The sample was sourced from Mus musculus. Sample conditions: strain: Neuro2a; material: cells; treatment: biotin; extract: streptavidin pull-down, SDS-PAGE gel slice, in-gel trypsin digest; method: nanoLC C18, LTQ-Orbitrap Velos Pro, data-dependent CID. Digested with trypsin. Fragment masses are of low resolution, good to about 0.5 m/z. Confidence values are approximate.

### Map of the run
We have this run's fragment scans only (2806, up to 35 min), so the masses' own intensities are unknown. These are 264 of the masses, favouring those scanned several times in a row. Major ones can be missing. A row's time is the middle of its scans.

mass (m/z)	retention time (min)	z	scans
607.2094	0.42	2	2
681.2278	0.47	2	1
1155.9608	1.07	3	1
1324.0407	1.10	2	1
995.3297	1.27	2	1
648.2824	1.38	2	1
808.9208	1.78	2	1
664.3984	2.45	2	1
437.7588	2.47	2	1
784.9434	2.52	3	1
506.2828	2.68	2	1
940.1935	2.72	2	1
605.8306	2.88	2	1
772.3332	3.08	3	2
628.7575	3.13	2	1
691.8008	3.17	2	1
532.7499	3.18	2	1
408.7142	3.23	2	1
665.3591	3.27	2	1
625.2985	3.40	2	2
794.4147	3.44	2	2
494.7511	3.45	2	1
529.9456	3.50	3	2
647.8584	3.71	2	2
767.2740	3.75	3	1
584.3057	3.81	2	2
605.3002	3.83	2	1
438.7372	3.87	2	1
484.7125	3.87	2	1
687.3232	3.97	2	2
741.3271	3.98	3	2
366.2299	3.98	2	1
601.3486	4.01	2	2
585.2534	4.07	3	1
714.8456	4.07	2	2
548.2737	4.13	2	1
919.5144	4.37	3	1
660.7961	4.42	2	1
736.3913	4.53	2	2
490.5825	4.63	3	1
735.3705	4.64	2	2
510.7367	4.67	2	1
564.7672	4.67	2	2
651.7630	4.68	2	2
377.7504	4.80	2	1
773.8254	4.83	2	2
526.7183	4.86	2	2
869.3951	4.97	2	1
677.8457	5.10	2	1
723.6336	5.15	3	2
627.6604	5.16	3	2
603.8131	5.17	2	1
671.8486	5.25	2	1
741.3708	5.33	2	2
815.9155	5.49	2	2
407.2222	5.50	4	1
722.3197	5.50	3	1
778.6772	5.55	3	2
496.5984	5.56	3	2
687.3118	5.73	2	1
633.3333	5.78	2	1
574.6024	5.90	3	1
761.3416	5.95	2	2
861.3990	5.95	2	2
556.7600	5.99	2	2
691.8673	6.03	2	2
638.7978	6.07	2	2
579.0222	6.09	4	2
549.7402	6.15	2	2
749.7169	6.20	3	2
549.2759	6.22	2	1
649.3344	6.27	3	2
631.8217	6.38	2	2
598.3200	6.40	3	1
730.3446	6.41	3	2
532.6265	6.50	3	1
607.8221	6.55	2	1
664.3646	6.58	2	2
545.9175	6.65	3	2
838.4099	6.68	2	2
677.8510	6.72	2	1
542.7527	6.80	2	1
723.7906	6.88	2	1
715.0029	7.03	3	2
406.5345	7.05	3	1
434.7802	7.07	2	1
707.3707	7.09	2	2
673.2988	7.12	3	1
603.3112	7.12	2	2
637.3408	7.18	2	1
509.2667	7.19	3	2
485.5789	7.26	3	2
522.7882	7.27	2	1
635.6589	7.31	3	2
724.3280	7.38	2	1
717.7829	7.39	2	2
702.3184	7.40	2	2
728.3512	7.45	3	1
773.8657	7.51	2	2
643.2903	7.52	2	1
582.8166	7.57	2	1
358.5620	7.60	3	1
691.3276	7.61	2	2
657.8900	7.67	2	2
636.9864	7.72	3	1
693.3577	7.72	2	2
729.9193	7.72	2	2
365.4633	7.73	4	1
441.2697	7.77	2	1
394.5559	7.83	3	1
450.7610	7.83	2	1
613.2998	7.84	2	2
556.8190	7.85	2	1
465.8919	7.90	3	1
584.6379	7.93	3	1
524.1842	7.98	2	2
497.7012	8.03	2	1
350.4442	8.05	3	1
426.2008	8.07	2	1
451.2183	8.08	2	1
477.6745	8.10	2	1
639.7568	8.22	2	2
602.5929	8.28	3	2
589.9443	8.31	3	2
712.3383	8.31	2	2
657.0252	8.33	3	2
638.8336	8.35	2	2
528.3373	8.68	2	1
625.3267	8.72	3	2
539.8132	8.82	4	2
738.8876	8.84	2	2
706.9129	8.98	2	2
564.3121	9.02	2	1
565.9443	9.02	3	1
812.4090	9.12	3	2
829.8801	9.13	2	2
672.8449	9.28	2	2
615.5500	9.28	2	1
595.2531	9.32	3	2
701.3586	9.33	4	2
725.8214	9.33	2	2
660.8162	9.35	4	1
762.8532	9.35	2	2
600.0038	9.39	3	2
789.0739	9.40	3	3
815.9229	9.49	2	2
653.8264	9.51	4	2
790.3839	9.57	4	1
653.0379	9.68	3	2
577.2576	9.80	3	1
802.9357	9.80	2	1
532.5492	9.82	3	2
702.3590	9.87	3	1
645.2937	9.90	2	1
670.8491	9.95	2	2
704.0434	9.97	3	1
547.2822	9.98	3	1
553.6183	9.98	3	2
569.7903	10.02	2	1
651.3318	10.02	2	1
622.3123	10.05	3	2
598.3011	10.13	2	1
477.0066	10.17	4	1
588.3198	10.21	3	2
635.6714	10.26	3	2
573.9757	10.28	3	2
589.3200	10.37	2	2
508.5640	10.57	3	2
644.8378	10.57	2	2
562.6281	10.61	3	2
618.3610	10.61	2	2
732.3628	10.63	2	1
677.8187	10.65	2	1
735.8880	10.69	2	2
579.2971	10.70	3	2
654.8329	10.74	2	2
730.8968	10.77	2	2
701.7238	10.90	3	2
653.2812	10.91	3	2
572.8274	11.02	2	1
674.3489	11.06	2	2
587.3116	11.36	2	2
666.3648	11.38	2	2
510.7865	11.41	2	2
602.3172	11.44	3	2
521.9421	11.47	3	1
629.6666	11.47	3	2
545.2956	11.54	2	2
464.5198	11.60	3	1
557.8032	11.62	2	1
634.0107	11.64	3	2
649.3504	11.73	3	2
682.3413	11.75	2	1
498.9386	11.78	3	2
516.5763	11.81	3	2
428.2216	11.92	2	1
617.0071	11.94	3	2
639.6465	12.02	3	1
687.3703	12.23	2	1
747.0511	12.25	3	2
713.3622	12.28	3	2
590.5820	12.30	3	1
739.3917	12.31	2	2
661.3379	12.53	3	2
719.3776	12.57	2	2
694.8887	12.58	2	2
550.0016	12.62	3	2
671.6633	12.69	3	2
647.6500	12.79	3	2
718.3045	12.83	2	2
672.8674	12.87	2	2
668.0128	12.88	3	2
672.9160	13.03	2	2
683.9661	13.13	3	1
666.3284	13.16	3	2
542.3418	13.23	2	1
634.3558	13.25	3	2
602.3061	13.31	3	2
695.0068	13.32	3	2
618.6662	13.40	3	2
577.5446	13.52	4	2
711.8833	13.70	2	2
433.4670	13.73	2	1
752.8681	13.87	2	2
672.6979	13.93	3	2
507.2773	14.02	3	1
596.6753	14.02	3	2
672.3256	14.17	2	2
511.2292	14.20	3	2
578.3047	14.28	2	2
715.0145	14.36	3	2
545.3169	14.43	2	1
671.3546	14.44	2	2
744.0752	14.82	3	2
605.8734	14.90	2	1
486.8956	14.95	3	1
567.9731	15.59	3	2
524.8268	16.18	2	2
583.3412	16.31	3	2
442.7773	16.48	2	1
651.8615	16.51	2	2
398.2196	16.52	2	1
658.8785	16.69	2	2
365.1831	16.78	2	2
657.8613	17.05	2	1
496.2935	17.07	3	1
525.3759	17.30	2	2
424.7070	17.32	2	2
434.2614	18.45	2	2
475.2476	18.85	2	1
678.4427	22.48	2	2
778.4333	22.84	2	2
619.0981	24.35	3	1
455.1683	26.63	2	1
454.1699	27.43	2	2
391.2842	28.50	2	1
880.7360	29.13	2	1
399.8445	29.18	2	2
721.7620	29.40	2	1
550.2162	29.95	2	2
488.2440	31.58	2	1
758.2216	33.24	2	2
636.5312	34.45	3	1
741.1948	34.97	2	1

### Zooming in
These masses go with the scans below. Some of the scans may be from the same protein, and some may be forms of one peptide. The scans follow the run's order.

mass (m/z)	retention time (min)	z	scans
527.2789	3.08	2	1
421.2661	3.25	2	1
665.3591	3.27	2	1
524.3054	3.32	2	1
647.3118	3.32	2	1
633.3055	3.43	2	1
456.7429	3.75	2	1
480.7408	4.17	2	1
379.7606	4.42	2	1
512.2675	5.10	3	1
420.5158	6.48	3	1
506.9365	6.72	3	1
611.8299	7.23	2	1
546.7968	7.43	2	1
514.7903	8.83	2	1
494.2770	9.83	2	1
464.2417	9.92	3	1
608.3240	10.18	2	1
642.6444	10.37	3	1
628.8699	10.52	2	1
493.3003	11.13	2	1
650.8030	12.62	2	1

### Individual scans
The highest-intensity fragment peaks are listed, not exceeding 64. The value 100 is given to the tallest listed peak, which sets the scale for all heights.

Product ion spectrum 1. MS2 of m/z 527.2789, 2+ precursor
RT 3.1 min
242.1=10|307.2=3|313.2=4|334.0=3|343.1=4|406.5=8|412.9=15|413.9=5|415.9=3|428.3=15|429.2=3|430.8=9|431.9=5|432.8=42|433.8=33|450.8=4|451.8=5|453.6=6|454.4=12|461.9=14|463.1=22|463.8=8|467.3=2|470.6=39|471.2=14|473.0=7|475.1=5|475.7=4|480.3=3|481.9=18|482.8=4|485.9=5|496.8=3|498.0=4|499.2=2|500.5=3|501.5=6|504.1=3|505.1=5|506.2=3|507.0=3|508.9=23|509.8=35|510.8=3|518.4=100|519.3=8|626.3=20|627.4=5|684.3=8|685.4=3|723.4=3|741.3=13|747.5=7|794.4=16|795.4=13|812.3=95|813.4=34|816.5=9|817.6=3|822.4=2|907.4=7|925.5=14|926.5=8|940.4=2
Best candidate: LKADRYC(+57.02)K - 0.99
Interpreted peaks: 242.1 [b2], 307.2 [y2], 313.2 [b3], 428.3 [b4], 429.2 [b4 13C], 454.4 [b7(2+)], 461.9 [y7-H2O(2+)], 470.6 [y7(2+)], 518.4 [precursor-H2O(2+)], 626.3 [y4], 627.4 [y4 13C], 723.4 [y5-H2O], 741.3 [y5], 747.5 [b6], 794.4 [y6-H2O], 812.3 [y6], 813.4 [y6 13C], 907.4 [b7], 940.4 [y7]

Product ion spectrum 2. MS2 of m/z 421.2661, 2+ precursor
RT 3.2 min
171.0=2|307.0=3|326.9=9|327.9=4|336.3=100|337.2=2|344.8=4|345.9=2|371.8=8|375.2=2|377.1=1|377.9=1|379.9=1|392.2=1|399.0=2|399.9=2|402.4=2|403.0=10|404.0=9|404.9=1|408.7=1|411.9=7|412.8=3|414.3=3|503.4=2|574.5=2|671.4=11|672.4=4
Best candidate: VAPAKVTR - 0.99
Interpreted peaks: 336.3 [y6(2+)], 371.8 [y7(2+)], 375.2 [y3], 671.4 [y6], 672.4 [y6 13C]

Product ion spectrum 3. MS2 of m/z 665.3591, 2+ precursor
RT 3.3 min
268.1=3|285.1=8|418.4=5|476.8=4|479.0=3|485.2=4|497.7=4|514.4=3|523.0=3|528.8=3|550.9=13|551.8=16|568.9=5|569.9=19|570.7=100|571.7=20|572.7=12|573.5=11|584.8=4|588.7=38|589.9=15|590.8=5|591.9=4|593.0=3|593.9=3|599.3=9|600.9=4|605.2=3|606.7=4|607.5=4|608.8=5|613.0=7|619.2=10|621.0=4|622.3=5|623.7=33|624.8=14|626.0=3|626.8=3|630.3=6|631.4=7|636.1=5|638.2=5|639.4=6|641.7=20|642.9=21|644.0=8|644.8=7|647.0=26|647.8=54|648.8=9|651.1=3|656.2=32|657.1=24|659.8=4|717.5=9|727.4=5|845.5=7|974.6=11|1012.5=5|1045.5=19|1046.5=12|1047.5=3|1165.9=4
Best candidate: NAVAEKNNAVATK - 0.99
Interpreted peaks: 268.1 [b3-NH3], 285.1 [b3], 418.4 [y4], 485.2 [b5], 656.2 [precursor-H2O(2+)], 717.5 [y7], 727.4 [b7], 845.5 [y8], 974.6 [y9], 1045.5 [y10], 1046.5 [y10 13C]

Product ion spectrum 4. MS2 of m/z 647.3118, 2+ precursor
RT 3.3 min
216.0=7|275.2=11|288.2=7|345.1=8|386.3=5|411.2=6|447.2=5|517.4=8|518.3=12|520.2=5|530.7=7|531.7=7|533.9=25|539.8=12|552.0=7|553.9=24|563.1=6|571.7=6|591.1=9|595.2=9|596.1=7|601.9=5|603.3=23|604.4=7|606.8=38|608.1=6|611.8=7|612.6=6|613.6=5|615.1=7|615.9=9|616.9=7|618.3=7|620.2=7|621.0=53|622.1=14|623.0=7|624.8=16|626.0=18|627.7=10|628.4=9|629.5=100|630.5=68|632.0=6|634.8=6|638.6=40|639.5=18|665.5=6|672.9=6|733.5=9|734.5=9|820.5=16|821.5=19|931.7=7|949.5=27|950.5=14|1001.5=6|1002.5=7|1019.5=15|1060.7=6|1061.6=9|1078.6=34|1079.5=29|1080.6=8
Best candidate: SQEESSELEKK - 0.99
Interpreted peaks: 216.0 [b2], 275.2 [y2], 345.1 [b3], 386.3 [y3-H2O], 517.4 [y4], 539.8 [y9(2+)], 628.4 [y5-H2O], 638.6 [precursor-H2O(2+)], 733.5 [y6], 820.5 [y7], 931.7 [y8-H2O], 949.5 [y8], 950.5 [y8 13C], 1001.5 [b9-H2O], 1002.5 [b9-NH3], 1019.5 [b9], 1060.7 [y9-H2O], 1061.6 [y9-NH3], 1078.6 [y9], 1079.5 [y9 13C]

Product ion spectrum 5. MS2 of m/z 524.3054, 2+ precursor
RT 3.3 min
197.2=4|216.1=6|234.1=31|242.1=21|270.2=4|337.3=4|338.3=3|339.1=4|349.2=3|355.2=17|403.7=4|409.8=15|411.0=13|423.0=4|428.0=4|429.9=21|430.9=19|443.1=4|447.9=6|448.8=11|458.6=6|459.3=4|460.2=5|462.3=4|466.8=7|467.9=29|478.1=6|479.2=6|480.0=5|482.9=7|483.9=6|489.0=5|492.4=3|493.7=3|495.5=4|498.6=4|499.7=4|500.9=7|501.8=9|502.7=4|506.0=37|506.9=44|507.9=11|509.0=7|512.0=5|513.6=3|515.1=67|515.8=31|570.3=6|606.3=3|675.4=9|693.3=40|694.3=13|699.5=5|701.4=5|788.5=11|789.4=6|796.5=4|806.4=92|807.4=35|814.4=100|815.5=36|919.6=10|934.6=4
Best candidate: LKISKEDSK - 0.99
Interpreted peaks: 216.1 [y2-H2O], 234.1 [y2], 242.1 [b2], 337.3 [b3-H2O], 349.2 [y3], 355.2 [b3], 403.7 [y7(2+)], 460.2 [y4-H2O], 467.9 [y8(2+)], 478.1 [y4], 515.1 [precursor-H2O(2+)], 570.3 [b5], 606.3 [y5], 675.4 [y6-H2O], 693.3 [y6], 694.3 [y6 13C], 699.5 [b6], 806.4 [y7], 807.4 [y7 13C], 814.4 [b7], 815.5 [b7 13C], 934.6 [y8]

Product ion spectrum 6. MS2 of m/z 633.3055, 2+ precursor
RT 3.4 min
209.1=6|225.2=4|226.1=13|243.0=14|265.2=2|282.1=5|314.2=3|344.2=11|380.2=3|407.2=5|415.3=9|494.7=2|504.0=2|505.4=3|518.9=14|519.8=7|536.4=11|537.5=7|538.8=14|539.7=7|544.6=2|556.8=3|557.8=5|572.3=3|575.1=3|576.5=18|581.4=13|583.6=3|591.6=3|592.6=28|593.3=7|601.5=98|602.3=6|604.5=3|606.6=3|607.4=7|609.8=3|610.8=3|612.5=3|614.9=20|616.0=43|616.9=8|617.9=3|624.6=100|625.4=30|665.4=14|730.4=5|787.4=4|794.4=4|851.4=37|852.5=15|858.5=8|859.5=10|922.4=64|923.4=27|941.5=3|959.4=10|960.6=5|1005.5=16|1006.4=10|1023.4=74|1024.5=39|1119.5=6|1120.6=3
Best candidate: NKTAGEEEM(+15.99)IK - 0.99
Interpreted peaks: 225.2 [b2-H2O], 226.1 [b2-NH3], 243.0 [b2], 344.2 [b3], 407.2 [y3], 415.3 [b4], 536.4 [y4], 576.5 [y10(2+)], 601.5 [b6], 602.3 [b6 13C], 624.6 [precursor-H2O(2+)], 665.4 [y5], 730.4 [b7], 794.4 [y6], 851.4 [y7], 852.5 [y7 13C], 859.5 [b8], 922.4 [y8], 923.4 [y8 13C], 1005.5 [y9-H2O], 1023.4 [y9], 1024.5 [y9 13C], 1119.5 [b10], 1120.6 [b10 13C]

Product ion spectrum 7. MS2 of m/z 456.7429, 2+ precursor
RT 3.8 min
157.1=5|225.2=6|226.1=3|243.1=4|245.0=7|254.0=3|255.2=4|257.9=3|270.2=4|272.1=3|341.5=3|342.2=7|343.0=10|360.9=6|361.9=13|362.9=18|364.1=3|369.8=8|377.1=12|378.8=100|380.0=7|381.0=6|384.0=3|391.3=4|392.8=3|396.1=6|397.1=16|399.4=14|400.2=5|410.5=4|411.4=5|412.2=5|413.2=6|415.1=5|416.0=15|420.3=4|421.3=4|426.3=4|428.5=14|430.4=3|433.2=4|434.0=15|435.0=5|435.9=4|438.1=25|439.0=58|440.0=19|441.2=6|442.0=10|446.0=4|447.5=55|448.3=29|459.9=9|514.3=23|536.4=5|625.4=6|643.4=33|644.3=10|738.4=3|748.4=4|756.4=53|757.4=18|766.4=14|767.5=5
Best candidate: GVLEHTEK - 0.99
Interpreted peaks: 157.1 [b2], 270.2 [b3], 369.8 [y6-H2O(2+)], 377.1 [y3], 378.8 [y6(2+)], 428.5 [y7(2+)], 447.5 [precursor-H2O(2+)], 514.3 [y4], 536.4 [b5], 625.4 [y5-H2O], 643.4 [y5], 644.3 [y5 13C], 748.4 [b7-H2O], 756.4 [y6], 757.4 [y6 13C], 766.4 [b7], 767.5 [b7 13C]

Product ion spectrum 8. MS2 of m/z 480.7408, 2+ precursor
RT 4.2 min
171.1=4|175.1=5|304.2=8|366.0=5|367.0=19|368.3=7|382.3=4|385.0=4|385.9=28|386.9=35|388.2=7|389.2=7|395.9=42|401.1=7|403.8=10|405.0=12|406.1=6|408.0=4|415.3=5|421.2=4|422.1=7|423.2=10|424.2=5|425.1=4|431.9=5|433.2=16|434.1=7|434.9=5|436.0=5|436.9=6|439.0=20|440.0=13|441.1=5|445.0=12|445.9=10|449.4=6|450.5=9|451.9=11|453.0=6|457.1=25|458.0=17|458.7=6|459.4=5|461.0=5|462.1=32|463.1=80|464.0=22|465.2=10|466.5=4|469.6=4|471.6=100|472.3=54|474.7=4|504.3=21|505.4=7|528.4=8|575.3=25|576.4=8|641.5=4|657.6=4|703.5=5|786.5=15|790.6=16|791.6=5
Best candidate: GLSQAAEER - 0.99
Interpreted peaks: 171.1 [b2], 175.1 [y1], 304.2 [y2], 368.3 [b4-H2O], 386.9 [y7-H2O(2+)], 395.9 [y7(2+)], 415.3 [y3-H2O], 433.2 [y3], 457.1 [b5], 471.6 [precursor-H2O(2+)], 504.3 [y4], 505.4 [y4 13C], 528.4 [b6], 575.3 [y5], 576.4 [y5 13C], 703.5 [y6], 786.5 [b8], 790.6 [y7], 791.6 [y7 13C]

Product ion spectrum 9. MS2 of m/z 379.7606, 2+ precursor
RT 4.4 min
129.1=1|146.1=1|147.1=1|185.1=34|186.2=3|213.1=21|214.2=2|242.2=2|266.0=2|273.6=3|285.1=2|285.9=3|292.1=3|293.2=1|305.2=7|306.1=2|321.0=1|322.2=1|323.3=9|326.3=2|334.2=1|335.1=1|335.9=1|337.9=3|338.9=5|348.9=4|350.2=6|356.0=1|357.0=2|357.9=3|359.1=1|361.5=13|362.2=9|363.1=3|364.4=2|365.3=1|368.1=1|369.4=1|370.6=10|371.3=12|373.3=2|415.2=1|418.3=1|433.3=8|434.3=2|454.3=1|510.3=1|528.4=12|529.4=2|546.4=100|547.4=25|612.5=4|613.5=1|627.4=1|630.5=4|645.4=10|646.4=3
Best candidate: LVLKGTK - 0.95
Interpreted peaks: 185.1 [a2], 213.1 [b2], 305.2 [y3], 323.3 [y6(2+)], 370.6 [precursor-H2O(2+)], 433.3 [y4], 434.3 [y4 13C], 528.4 [y5-H2O], 546.4 [y5], 547.4 [y5 13C], 612.5 [b6], 613.5 [b6 13C], 645.4 [y6], 646.4 [y6 13C]

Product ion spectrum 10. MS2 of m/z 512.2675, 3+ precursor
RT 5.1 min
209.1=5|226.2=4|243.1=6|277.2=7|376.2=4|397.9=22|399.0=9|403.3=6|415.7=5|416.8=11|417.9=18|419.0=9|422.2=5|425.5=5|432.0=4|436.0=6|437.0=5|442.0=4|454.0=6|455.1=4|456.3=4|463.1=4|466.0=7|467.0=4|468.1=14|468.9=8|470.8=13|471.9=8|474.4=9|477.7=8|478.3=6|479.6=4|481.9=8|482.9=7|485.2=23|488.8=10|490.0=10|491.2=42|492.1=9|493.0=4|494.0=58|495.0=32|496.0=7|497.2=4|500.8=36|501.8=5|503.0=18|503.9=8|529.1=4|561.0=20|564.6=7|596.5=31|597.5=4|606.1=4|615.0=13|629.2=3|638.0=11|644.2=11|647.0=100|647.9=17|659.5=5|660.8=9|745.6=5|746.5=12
Best candidate: NKTAGEEEM(+15.99)IKIR - 0.98
Interpreted peaks: 243.1 [b2], 403.3 [y6(2+)], 416.8 [b11(3+)], 468.1 [y7(2+)], 474.4 [y12(3+)], 561.0 [y9(2+)], 596.5 [y10(2+)], 638.0 [y11-H2O(2+)], 647.0 [y11(2+)]

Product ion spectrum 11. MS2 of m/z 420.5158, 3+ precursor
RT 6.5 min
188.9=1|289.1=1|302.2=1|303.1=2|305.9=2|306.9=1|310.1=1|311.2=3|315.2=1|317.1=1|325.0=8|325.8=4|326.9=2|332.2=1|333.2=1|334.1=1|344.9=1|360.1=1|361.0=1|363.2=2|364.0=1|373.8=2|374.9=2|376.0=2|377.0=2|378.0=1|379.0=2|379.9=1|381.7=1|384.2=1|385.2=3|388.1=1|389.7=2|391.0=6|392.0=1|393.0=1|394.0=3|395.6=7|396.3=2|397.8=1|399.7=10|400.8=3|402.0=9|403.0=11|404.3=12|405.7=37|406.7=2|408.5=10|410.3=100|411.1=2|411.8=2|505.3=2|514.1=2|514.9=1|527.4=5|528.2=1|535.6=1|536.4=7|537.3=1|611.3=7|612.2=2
Best candidate: C(+57.02)RMSDVFC(+57.02)GK - 0.65
Interpreted peaks: 363.2 [y6(2+)]

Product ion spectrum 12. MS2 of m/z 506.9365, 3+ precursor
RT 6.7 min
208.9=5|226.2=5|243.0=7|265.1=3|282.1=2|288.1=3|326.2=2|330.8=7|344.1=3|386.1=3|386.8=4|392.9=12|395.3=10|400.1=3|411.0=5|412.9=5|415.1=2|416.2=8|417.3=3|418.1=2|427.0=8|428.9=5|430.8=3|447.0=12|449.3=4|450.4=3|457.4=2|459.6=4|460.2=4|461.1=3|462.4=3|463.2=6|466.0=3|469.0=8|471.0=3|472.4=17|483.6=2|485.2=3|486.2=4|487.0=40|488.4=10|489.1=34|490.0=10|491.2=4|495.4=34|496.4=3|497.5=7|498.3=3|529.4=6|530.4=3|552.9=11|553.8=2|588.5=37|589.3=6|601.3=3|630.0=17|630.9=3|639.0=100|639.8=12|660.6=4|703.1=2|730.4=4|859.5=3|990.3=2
Compared with scan 10, the neutral mass is about 15.99 Da lighter. Shared peaks include scan 10's b2. Moved by the same mass, divided by the ion's charge: scan 10's y6(2+) to 395.3, y10(2+) to 588.5, y11(2+) to 639.0, y12(3+) to 469.0.
Best candidate: NKTAGEEEMIKIR - 0.99
Interpreted peaks: 226.2 [b2-NH3], 243.0 [b2], 288.1 [y2], 326.2 [b3-H2O], 344.1 [b3], 392.9 [y10(3+)], 395.3 [y6(2+)], 415.1 [b4], 416.2 [y3], 417.3 [y3 13C], 469.0 [y12(3+)], 472.4 [b5], 487.0 [b9-H2O(2+)], 495.4 [b9(2+)], 529.4 [y4], 588.5 [y10(2+)], 601.3 [b6], 630.0 [y11-H2O(2+)], 639.0 [y11(2+)], 703.1 [y12(2+)], 730.4 [b7], 859.5 [b8], 990.3 [b9]

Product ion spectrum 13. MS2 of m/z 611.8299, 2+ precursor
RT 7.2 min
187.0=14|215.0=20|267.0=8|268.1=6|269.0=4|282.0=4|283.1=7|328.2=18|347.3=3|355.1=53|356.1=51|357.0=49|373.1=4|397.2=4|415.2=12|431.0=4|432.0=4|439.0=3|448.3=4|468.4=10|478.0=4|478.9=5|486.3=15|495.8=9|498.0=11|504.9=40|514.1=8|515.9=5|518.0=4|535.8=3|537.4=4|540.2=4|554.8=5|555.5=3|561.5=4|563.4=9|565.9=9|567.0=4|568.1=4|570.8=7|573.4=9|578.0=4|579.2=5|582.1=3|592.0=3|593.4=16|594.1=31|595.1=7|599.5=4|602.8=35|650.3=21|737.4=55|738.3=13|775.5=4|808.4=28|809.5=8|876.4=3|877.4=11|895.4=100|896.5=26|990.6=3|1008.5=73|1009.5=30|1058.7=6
Best candidate: TLISASSDTTVK - 0.99
Interpreted peaks: 187.0 [a2], 215.0 [b2], 328.2 [b3], 347.3 [y3], 397.2 [b4-H2O], 415.2 [b4], 448.3 [y4], 468.4 [b5-H2O], 486.3 [b5], 495.8 [y10-H2O(2+)], 504.9 [y10(2+)], 555.5 [b6-H2O], 561.5 [y11(2+)], 563.4 [y5], 573.4 [b6], 602.8 [precursor-H2O(2+)], 650.3 [y6], 737.4 [y7], 738.3 [y7 13C], 775.5 [b8], 808.4 [y8], 809.5 [y8 13C], 876.4 [b9], 877.4 [y9-H2O], 895.4 [y9], 896.5 [y9 13C], 990.6 [y10-H2O], 1008.5 [y10], 1009.5 [y10 13C]

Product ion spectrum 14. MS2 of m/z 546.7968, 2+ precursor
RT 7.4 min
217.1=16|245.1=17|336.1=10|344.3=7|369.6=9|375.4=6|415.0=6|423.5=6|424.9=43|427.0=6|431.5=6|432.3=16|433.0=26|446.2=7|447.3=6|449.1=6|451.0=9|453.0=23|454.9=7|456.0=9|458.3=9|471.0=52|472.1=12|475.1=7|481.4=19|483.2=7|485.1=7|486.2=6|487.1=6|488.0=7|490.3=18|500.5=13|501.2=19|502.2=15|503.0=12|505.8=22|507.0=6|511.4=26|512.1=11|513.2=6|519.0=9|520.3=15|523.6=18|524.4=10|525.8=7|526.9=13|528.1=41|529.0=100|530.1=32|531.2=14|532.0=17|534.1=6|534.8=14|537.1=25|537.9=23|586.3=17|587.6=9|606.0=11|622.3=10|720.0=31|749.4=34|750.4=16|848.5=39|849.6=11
Best candidate: MLVYDPAKR - 0.98
Interpreted peaks: 217.1 [a2], 245.1 [b2], 344.3 [b3], 375.4 [y6(2+)], 424.9 [y7(2+)], 471.0 [y4], 472.1 [y4 13C], 481.4 [y8(2+)], 537.9 [precursor-H2O(2+)], 586.3 [y5], 622.3 [b5], 749.4 [y6], 750.4 [y6 13C], 848.5 [y7], 849.6 [y7 13C]

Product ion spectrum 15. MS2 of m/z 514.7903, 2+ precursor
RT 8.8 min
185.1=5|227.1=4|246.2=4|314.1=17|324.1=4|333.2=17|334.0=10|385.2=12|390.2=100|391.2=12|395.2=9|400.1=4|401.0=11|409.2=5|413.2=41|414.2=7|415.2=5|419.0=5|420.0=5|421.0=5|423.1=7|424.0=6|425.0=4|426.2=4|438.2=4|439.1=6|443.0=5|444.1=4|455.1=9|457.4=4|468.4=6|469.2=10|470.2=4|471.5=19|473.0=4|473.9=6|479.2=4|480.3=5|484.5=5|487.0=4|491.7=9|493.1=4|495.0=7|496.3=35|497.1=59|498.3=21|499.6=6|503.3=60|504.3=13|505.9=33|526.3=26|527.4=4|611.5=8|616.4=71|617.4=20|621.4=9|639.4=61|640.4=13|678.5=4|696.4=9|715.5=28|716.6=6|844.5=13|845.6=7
Best candidate: SPEVLLGSAR - 0.99
Interpreted peaks: 185.1 [b2], 246.2 [y2], 314.1 [b3], 333.2 [y3], 385.2 [a4], 390.2 [y4], 391.2 [y4 13C], 395.2 [b4-H2O], 413.2 [b4], 414.2 [b4 13C], 471.5 [y9(2+)], 503.3 [y5], 504.3 [y5 13C], 505.9 [precursor-H2O(2+)], 526.3 [b5], 527.4 [b5 13C], 616.4 [y6], 617.4 [y6 13C], 621.4 [b6-H2O], 639.4 [b6], 640.4 [b6 13C], 696.4 [b7], 715.5 [y7], 716.6 [y7 13C], 844.5 [y8], 845.6 [y8 13C]

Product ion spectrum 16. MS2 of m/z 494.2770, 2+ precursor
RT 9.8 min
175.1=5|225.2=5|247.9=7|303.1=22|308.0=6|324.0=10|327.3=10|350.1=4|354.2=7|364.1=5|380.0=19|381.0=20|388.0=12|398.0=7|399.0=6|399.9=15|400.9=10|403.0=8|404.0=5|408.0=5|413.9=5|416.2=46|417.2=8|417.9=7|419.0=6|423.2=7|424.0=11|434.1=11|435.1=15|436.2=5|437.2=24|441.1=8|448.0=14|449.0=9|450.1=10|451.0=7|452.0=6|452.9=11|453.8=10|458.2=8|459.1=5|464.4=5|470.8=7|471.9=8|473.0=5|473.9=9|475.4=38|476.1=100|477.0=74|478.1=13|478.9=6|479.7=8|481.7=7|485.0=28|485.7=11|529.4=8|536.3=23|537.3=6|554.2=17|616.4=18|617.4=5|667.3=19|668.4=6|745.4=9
Best candidate: ELESILQR - 0.99
Interpreted peaks: 175.1 [y1], 225.2 [b2-H2O], 303.1 [y2], 354.2 [b3-H2O], 416.2 [y3], 417.2 [y3 13C], 441.1 [b4-H2O], 529.4 [y4], 554.2 [b5-H2O], 616.4 [y5], 617.4 [y5 13C], 667.3 [b6-H2O], 668.4 [b6-H2O 13C], 745.4 [y6]

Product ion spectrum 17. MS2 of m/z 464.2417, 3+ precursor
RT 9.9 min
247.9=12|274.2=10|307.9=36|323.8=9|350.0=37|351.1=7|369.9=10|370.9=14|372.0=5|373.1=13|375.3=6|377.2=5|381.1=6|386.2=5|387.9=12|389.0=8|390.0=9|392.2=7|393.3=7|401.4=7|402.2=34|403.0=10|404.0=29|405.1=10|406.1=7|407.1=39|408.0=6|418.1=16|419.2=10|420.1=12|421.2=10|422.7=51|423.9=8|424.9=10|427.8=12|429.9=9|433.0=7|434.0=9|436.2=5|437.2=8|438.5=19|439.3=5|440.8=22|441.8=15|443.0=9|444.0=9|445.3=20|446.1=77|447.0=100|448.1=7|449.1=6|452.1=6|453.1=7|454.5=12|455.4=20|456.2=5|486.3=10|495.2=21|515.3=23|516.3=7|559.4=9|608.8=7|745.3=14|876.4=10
Best candidate: DRLSASDMLQVR - 0.99
Interpreted peaks: 274.2 [y2], 323.8 [y5(2+)], 373.1 [b7(2+)], 381.1 [y6(2+)], 402.2 [y3], 424.9 [y7(2+)], 438.5 [b8(2+)], 486.3 [b9-H2O(2+)], 515.3 [y4], 516.3 [y4 13C], 559.4 [b10(2+)], 608.8 [b11(2+)], 745.3 [b7], 876.4 [b8]

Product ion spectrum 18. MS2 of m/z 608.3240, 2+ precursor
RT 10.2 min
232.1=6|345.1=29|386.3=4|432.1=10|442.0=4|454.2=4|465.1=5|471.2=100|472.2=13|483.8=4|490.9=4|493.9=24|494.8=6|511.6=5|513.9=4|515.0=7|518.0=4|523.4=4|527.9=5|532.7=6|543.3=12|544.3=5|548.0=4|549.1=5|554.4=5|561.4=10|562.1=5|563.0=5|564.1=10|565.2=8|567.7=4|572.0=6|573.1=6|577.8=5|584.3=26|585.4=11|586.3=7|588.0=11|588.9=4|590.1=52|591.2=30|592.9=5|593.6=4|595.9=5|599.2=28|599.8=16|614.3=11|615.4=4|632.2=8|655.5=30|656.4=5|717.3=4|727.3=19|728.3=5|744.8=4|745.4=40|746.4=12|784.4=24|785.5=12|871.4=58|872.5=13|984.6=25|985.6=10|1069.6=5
Best candidate: C(+57.02)ALSEALPQVK - 0.99
Interpreted peaks: 232.1 [b2], 345.1 [b3], 432.1 [b4], 454.2 [y4-NH3], 471.2 [y4], 472.2 [y4 13C], 543.3 [b5-H2O], 544.3 [b5-H2O 13C], 584.3 [y5], 585.4 [y5 13C], 599.2 [precursor-H2O(2+)], 614.3 [b6-H2O], 615.4 [b6-H2O 13C], 632.2 [b6], 655.5 [y6], 656.4 [y6 13C], 717.3 [a7], 727.3 [b7-H2O], 728.3 [b7-H2O 13C], 745.4 [b7], 746.4 [b7 13C], 784.4 [y7], 785.5 [y7 13C], 871.4 [y8], 872.5 [y8 13C], 984.6 [y9], 985.6 [y9 13C], 1069.6 [b10]

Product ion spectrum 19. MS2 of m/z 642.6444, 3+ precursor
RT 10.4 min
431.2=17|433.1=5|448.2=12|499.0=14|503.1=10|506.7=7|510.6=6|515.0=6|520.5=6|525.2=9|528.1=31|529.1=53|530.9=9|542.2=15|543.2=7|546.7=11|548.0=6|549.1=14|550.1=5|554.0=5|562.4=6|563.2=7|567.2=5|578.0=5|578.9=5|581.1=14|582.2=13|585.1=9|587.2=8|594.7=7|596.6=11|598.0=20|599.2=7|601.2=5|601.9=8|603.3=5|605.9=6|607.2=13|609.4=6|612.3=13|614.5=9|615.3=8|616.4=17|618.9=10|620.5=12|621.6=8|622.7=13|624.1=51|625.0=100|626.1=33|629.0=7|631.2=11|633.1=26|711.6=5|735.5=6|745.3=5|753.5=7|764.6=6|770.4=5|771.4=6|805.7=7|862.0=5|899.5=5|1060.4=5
Best candidate: (+42.01)-MEHQNTNYLLHEGLGK - 0.55
Interpreted peaks: 503.1 [y5], 530.9 [b8(2+)], 542.2 [y14(3+)], 585.1 [y15(3+)], 587.2 [b9(2+)], 622.7 [y11(2+)], 753.5 [y7], 862.0 [b14(2+)], 1060.4 [b8]

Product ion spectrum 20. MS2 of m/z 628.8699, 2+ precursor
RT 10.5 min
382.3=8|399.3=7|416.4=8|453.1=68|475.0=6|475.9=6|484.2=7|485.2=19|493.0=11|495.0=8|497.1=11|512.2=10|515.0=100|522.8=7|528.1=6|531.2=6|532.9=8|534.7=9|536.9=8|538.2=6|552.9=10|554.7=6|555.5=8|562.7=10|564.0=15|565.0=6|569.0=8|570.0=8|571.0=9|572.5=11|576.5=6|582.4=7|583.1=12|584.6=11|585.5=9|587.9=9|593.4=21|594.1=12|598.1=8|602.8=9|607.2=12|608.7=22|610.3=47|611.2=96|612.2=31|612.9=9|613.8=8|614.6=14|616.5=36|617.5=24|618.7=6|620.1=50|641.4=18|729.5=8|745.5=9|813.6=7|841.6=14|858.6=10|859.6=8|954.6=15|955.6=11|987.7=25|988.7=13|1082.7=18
Compared with scan 16, this peptide measures about 269.19 Da heavier. The peaks in common include that scan's y3, y5 and y6.
Best candidate: LRELESILQR - 0.99
Interpreted peaks: 382.3 [b3-NH3], 416.4 [y3], 572.5 [y9(2+)], 616.5 [y5], 620.1 [precursor-H2O(2+)], 641.4 [b5], 745.5 [y6], 813.6 [a7], 841.6 [b7], 858.6 [y7], 954.6 [b8], 955.6 [b8 13C], 987.7 [y8], 988.7 [y8 13C], 1082.7 [b9]

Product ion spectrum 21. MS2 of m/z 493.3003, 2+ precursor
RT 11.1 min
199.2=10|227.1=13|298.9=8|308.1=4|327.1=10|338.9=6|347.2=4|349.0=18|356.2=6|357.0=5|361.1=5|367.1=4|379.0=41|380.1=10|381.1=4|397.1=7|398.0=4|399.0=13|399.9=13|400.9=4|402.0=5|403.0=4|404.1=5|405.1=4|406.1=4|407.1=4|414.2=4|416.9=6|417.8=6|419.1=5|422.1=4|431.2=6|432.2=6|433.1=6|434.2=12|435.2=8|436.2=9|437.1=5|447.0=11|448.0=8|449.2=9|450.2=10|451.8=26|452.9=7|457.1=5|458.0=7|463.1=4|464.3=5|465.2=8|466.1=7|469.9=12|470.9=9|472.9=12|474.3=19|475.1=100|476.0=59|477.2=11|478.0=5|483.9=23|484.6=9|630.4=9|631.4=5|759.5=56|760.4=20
Best candidate: LLEIQIEK - 0.75
Interpreted peaks: 199.2 [a2], 227.1 [b2], 356.2 [b3], 630.4 [y5], 759.5 [y6], 760.4 [y6 13C]

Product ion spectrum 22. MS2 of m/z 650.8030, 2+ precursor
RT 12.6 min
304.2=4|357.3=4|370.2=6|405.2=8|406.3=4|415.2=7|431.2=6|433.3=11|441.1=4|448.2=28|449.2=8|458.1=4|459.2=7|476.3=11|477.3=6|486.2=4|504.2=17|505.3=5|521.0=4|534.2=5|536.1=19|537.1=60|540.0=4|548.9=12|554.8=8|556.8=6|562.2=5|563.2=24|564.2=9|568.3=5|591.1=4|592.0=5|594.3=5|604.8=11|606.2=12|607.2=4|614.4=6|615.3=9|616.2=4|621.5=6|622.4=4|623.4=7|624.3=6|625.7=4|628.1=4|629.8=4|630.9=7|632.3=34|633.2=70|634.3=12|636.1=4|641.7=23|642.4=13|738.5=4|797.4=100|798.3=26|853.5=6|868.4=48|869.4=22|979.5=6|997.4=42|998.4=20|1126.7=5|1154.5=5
Best candidate: none found

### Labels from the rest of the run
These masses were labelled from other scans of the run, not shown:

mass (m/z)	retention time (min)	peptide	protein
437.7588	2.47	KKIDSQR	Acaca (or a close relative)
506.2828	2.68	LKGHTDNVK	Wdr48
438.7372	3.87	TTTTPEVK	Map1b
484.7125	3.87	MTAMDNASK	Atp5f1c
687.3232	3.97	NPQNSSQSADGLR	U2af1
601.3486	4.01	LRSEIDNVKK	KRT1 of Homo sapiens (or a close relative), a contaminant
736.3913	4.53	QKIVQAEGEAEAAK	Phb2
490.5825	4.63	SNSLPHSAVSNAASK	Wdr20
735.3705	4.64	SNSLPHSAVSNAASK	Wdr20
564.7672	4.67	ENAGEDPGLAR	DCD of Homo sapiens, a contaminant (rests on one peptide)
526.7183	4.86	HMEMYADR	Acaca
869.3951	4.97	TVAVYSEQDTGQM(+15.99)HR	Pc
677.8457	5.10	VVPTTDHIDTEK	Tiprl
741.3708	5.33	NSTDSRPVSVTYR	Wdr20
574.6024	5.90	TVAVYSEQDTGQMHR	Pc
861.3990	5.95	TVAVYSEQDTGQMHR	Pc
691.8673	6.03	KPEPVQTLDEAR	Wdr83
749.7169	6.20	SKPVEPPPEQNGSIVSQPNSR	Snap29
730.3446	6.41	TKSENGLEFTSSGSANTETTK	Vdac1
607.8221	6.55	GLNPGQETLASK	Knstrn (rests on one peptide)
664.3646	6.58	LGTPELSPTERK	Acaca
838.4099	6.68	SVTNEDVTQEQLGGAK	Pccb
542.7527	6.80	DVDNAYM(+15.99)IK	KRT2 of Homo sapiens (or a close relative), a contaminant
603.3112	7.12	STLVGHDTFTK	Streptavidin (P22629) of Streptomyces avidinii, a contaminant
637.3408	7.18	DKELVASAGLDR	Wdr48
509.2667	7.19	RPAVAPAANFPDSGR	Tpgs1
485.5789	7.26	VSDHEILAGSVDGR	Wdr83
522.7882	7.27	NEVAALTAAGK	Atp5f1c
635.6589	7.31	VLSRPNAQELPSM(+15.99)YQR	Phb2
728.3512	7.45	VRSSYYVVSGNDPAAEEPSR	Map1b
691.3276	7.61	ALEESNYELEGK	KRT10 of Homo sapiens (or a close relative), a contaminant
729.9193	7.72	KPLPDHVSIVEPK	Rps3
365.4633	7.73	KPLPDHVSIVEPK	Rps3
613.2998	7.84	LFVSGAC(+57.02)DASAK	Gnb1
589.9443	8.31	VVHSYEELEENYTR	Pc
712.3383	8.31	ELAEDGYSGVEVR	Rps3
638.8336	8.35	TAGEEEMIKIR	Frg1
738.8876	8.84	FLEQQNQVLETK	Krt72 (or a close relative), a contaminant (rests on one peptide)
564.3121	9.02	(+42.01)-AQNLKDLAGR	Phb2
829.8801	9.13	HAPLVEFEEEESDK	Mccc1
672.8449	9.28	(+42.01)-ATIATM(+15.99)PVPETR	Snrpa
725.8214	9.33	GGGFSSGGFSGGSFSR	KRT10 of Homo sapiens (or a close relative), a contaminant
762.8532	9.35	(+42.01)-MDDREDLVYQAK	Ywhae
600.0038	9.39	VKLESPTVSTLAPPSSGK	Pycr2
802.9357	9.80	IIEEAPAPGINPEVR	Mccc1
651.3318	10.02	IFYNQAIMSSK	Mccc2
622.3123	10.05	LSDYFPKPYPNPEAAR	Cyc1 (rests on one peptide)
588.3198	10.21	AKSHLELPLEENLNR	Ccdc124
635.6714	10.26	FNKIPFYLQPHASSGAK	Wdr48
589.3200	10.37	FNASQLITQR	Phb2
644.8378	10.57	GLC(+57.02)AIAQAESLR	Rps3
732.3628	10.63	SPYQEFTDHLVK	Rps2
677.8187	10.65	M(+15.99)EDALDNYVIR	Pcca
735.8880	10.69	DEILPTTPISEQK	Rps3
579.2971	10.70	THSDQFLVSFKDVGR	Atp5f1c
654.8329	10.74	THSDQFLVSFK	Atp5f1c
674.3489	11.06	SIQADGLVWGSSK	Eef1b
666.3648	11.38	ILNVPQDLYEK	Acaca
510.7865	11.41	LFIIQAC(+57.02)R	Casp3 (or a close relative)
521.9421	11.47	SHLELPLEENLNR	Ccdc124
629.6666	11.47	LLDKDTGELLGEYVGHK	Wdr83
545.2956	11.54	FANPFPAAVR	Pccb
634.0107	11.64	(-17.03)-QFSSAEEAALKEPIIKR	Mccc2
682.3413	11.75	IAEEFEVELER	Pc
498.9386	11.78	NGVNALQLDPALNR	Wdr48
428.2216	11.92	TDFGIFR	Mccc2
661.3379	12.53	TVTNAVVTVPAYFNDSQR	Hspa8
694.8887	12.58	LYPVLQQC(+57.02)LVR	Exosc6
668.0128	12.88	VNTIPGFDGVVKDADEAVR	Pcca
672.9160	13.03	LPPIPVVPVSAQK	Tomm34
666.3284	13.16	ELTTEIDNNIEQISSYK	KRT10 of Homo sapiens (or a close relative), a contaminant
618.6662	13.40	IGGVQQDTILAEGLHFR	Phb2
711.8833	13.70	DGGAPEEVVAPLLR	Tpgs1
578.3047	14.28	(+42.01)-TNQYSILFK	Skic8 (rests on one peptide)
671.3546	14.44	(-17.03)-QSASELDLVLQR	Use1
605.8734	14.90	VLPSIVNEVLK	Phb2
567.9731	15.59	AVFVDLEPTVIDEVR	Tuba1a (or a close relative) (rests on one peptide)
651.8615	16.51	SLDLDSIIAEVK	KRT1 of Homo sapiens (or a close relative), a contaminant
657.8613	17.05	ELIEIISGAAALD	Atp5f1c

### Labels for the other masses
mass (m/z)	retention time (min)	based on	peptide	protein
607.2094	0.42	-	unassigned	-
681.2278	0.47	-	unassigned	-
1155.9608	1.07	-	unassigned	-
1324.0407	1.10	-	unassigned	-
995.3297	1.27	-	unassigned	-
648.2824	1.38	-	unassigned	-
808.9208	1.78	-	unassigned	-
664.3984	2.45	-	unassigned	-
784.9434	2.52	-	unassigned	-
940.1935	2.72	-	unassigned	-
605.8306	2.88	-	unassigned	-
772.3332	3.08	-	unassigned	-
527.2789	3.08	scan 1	LKADRYC(+57.02)K	Frg1
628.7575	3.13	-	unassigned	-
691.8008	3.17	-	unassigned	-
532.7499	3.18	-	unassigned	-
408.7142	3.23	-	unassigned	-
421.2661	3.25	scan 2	VAPAKVTR	Ccdc124
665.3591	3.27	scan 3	NAVAEKNNAVATK	Zwint
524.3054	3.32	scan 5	LKISKEDSK	Frg1
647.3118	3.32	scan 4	SQEESSELEKK	Cenph
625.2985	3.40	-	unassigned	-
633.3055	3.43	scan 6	NKTAGEEEM(+15.99)IK	Frg1
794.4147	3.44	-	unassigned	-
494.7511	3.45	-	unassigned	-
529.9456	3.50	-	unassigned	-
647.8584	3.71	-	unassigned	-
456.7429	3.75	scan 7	GVLEHTEK	Snap29
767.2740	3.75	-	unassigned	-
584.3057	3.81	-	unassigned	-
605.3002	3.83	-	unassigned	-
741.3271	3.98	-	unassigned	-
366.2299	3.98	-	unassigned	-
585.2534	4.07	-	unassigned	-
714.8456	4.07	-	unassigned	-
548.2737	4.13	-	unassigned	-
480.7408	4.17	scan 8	GLSQAAEER	Cenph
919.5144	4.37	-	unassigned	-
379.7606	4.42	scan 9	LVLKGTK	Frg1
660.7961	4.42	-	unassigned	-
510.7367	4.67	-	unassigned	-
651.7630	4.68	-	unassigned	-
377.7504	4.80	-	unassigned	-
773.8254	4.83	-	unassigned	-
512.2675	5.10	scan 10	NKTAGEEEM(+15.99)IKIR	Frg1
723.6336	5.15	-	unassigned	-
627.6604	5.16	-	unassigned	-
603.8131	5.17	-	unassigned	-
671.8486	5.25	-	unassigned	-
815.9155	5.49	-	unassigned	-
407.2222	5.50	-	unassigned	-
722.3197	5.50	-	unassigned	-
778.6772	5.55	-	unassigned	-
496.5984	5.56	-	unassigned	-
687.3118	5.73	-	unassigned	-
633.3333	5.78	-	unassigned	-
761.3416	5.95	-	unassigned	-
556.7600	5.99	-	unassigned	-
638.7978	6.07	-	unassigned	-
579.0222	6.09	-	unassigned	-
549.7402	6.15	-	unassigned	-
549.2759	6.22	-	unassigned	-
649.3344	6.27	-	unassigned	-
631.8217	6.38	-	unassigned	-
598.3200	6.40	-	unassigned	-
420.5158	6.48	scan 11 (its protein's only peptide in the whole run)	C(+57.02)RMSDVFC(+57.02)GK (uncertain)	Adam21, if the peptide is right (rests on one peptide)
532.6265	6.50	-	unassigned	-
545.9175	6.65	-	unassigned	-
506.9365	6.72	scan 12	NKTAGEEEMIKIR	Frg1
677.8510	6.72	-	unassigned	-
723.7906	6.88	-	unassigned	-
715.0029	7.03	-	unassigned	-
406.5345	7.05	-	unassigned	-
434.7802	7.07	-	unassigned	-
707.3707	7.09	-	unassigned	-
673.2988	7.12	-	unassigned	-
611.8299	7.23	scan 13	TLISASSDTTVK	Wdr48
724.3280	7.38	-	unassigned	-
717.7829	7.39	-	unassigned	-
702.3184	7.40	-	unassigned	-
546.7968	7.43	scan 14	MLVYDPAKR	Cdk1
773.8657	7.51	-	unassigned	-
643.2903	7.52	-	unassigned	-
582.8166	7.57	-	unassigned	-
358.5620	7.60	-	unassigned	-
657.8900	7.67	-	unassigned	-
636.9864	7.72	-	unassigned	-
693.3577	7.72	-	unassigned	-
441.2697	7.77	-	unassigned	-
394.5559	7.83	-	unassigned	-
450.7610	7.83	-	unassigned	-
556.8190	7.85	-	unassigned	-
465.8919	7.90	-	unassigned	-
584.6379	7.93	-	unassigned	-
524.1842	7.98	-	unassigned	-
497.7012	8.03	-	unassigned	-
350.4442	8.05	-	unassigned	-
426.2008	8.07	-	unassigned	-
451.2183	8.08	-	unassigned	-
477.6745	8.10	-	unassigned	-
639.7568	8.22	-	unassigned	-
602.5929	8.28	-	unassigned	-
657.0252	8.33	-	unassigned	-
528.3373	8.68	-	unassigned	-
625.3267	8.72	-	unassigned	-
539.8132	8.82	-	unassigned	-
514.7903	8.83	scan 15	SPEVLLGSAR	Cdk1
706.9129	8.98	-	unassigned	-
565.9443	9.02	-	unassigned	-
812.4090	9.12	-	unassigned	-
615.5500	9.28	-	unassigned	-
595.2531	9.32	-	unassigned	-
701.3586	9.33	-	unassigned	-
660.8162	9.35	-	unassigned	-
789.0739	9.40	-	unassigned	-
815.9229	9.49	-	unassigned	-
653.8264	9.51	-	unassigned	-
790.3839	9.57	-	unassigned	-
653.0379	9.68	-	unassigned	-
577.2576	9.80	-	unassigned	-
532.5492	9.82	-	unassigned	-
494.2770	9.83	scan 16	ELESILQR	Rhox5
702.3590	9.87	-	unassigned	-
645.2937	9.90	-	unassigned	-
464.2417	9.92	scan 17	DRLSASDMLQVR	Wdr48
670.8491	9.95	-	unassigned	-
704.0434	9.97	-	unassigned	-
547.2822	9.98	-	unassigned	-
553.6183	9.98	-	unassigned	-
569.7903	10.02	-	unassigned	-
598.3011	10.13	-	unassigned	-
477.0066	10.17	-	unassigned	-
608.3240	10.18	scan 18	C(+57.02)ALSEALPQVK	Zwint
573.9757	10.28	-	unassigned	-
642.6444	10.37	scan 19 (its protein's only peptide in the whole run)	(+42.01)-MEHQNTNYLLHEGLGK (uncertain)	Rhox4c, if the peptide is right (rests on one peptide)
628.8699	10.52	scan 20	LRELESILQR	Rhox5
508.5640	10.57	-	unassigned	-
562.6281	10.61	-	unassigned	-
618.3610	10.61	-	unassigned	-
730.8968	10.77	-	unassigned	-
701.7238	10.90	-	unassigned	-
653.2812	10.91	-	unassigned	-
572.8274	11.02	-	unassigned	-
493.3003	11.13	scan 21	LLEIQIEK (uncertain)	Cenph, if the peptide is right
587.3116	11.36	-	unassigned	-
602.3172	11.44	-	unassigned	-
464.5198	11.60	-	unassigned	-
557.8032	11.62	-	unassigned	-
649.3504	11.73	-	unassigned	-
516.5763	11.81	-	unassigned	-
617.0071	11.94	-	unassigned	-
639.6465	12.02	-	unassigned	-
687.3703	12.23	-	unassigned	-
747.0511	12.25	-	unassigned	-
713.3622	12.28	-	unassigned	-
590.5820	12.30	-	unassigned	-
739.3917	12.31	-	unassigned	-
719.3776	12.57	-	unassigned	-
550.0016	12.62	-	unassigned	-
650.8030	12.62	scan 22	unassigned	-
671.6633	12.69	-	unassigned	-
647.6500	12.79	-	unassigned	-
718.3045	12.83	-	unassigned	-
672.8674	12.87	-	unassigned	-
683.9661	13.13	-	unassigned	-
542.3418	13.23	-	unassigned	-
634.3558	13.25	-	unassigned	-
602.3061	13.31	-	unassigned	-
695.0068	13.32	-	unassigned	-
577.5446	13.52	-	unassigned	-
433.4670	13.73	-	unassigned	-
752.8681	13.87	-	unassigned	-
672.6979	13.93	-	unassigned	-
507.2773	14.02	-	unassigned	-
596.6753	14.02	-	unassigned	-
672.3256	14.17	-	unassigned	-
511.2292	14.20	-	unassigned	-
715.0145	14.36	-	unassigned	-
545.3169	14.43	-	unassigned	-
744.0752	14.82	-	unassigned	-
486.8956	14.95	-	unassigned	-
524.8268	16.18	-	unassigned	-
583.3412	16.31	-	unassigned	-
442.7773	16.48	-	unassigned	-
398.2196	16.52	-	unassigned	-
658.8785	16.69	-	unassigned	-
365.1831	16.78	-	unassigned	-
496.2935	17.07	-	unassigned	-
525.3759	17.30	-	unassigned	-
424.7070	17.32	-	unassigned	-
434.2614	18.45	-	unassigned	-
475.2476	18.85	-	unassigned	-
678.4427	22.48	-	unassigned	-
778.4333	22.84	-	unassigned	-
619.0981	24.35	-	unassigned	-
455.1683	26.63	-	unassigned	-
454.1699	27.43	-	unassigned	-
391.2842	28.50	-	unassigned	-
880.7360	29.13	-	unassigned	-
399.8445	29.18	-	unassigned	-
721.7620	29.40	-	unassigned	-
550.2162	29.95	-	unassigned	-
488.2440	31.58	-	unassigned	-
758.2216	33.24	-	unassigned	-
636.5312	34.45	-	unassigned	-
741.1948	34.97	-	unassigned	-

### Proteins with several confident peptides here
- Scans 1, 5, 6, 9, 10 and 12: 5 peptides of Protein FRG1 (Frg1, P97376). These scans cover residues 12-18, 169-181, 221-229 and 251-258 of its 258 residues.
- Scans 3 and 18: 2 peptides of Outer kinetochore KNL1 complex subunit ZWINT (Zwint, Q9CQU5). These scans cover residues 7-19 and 118-128 of its 252 residues.
- Scans 4 and 8: 2 peptides of Centromere protein H (Cenph, Q9QYM8). These scans cover residues 21-29 and 137-147 of its 241 residues. Scan 21 may belong here too.
- Scans 13 and 17: 2 peptides of WD repeat-containing protein 48 (Wdr48, Q8BH57). These scans cover residues 89-100 and 583-594 of its 676 residues.
- Scans 14 and 15: 2 peptides of Cyclin-dependent kinase 1 (Cdk1, P11440). These scans cover residues 171-180 and 267-275 of its 297 residues.
- Scans 16 and 20: 2 peptides of Homeobox protein Rhox5 (Rhox5, P52651). These scans cover residues 129-138 of its 210 residues.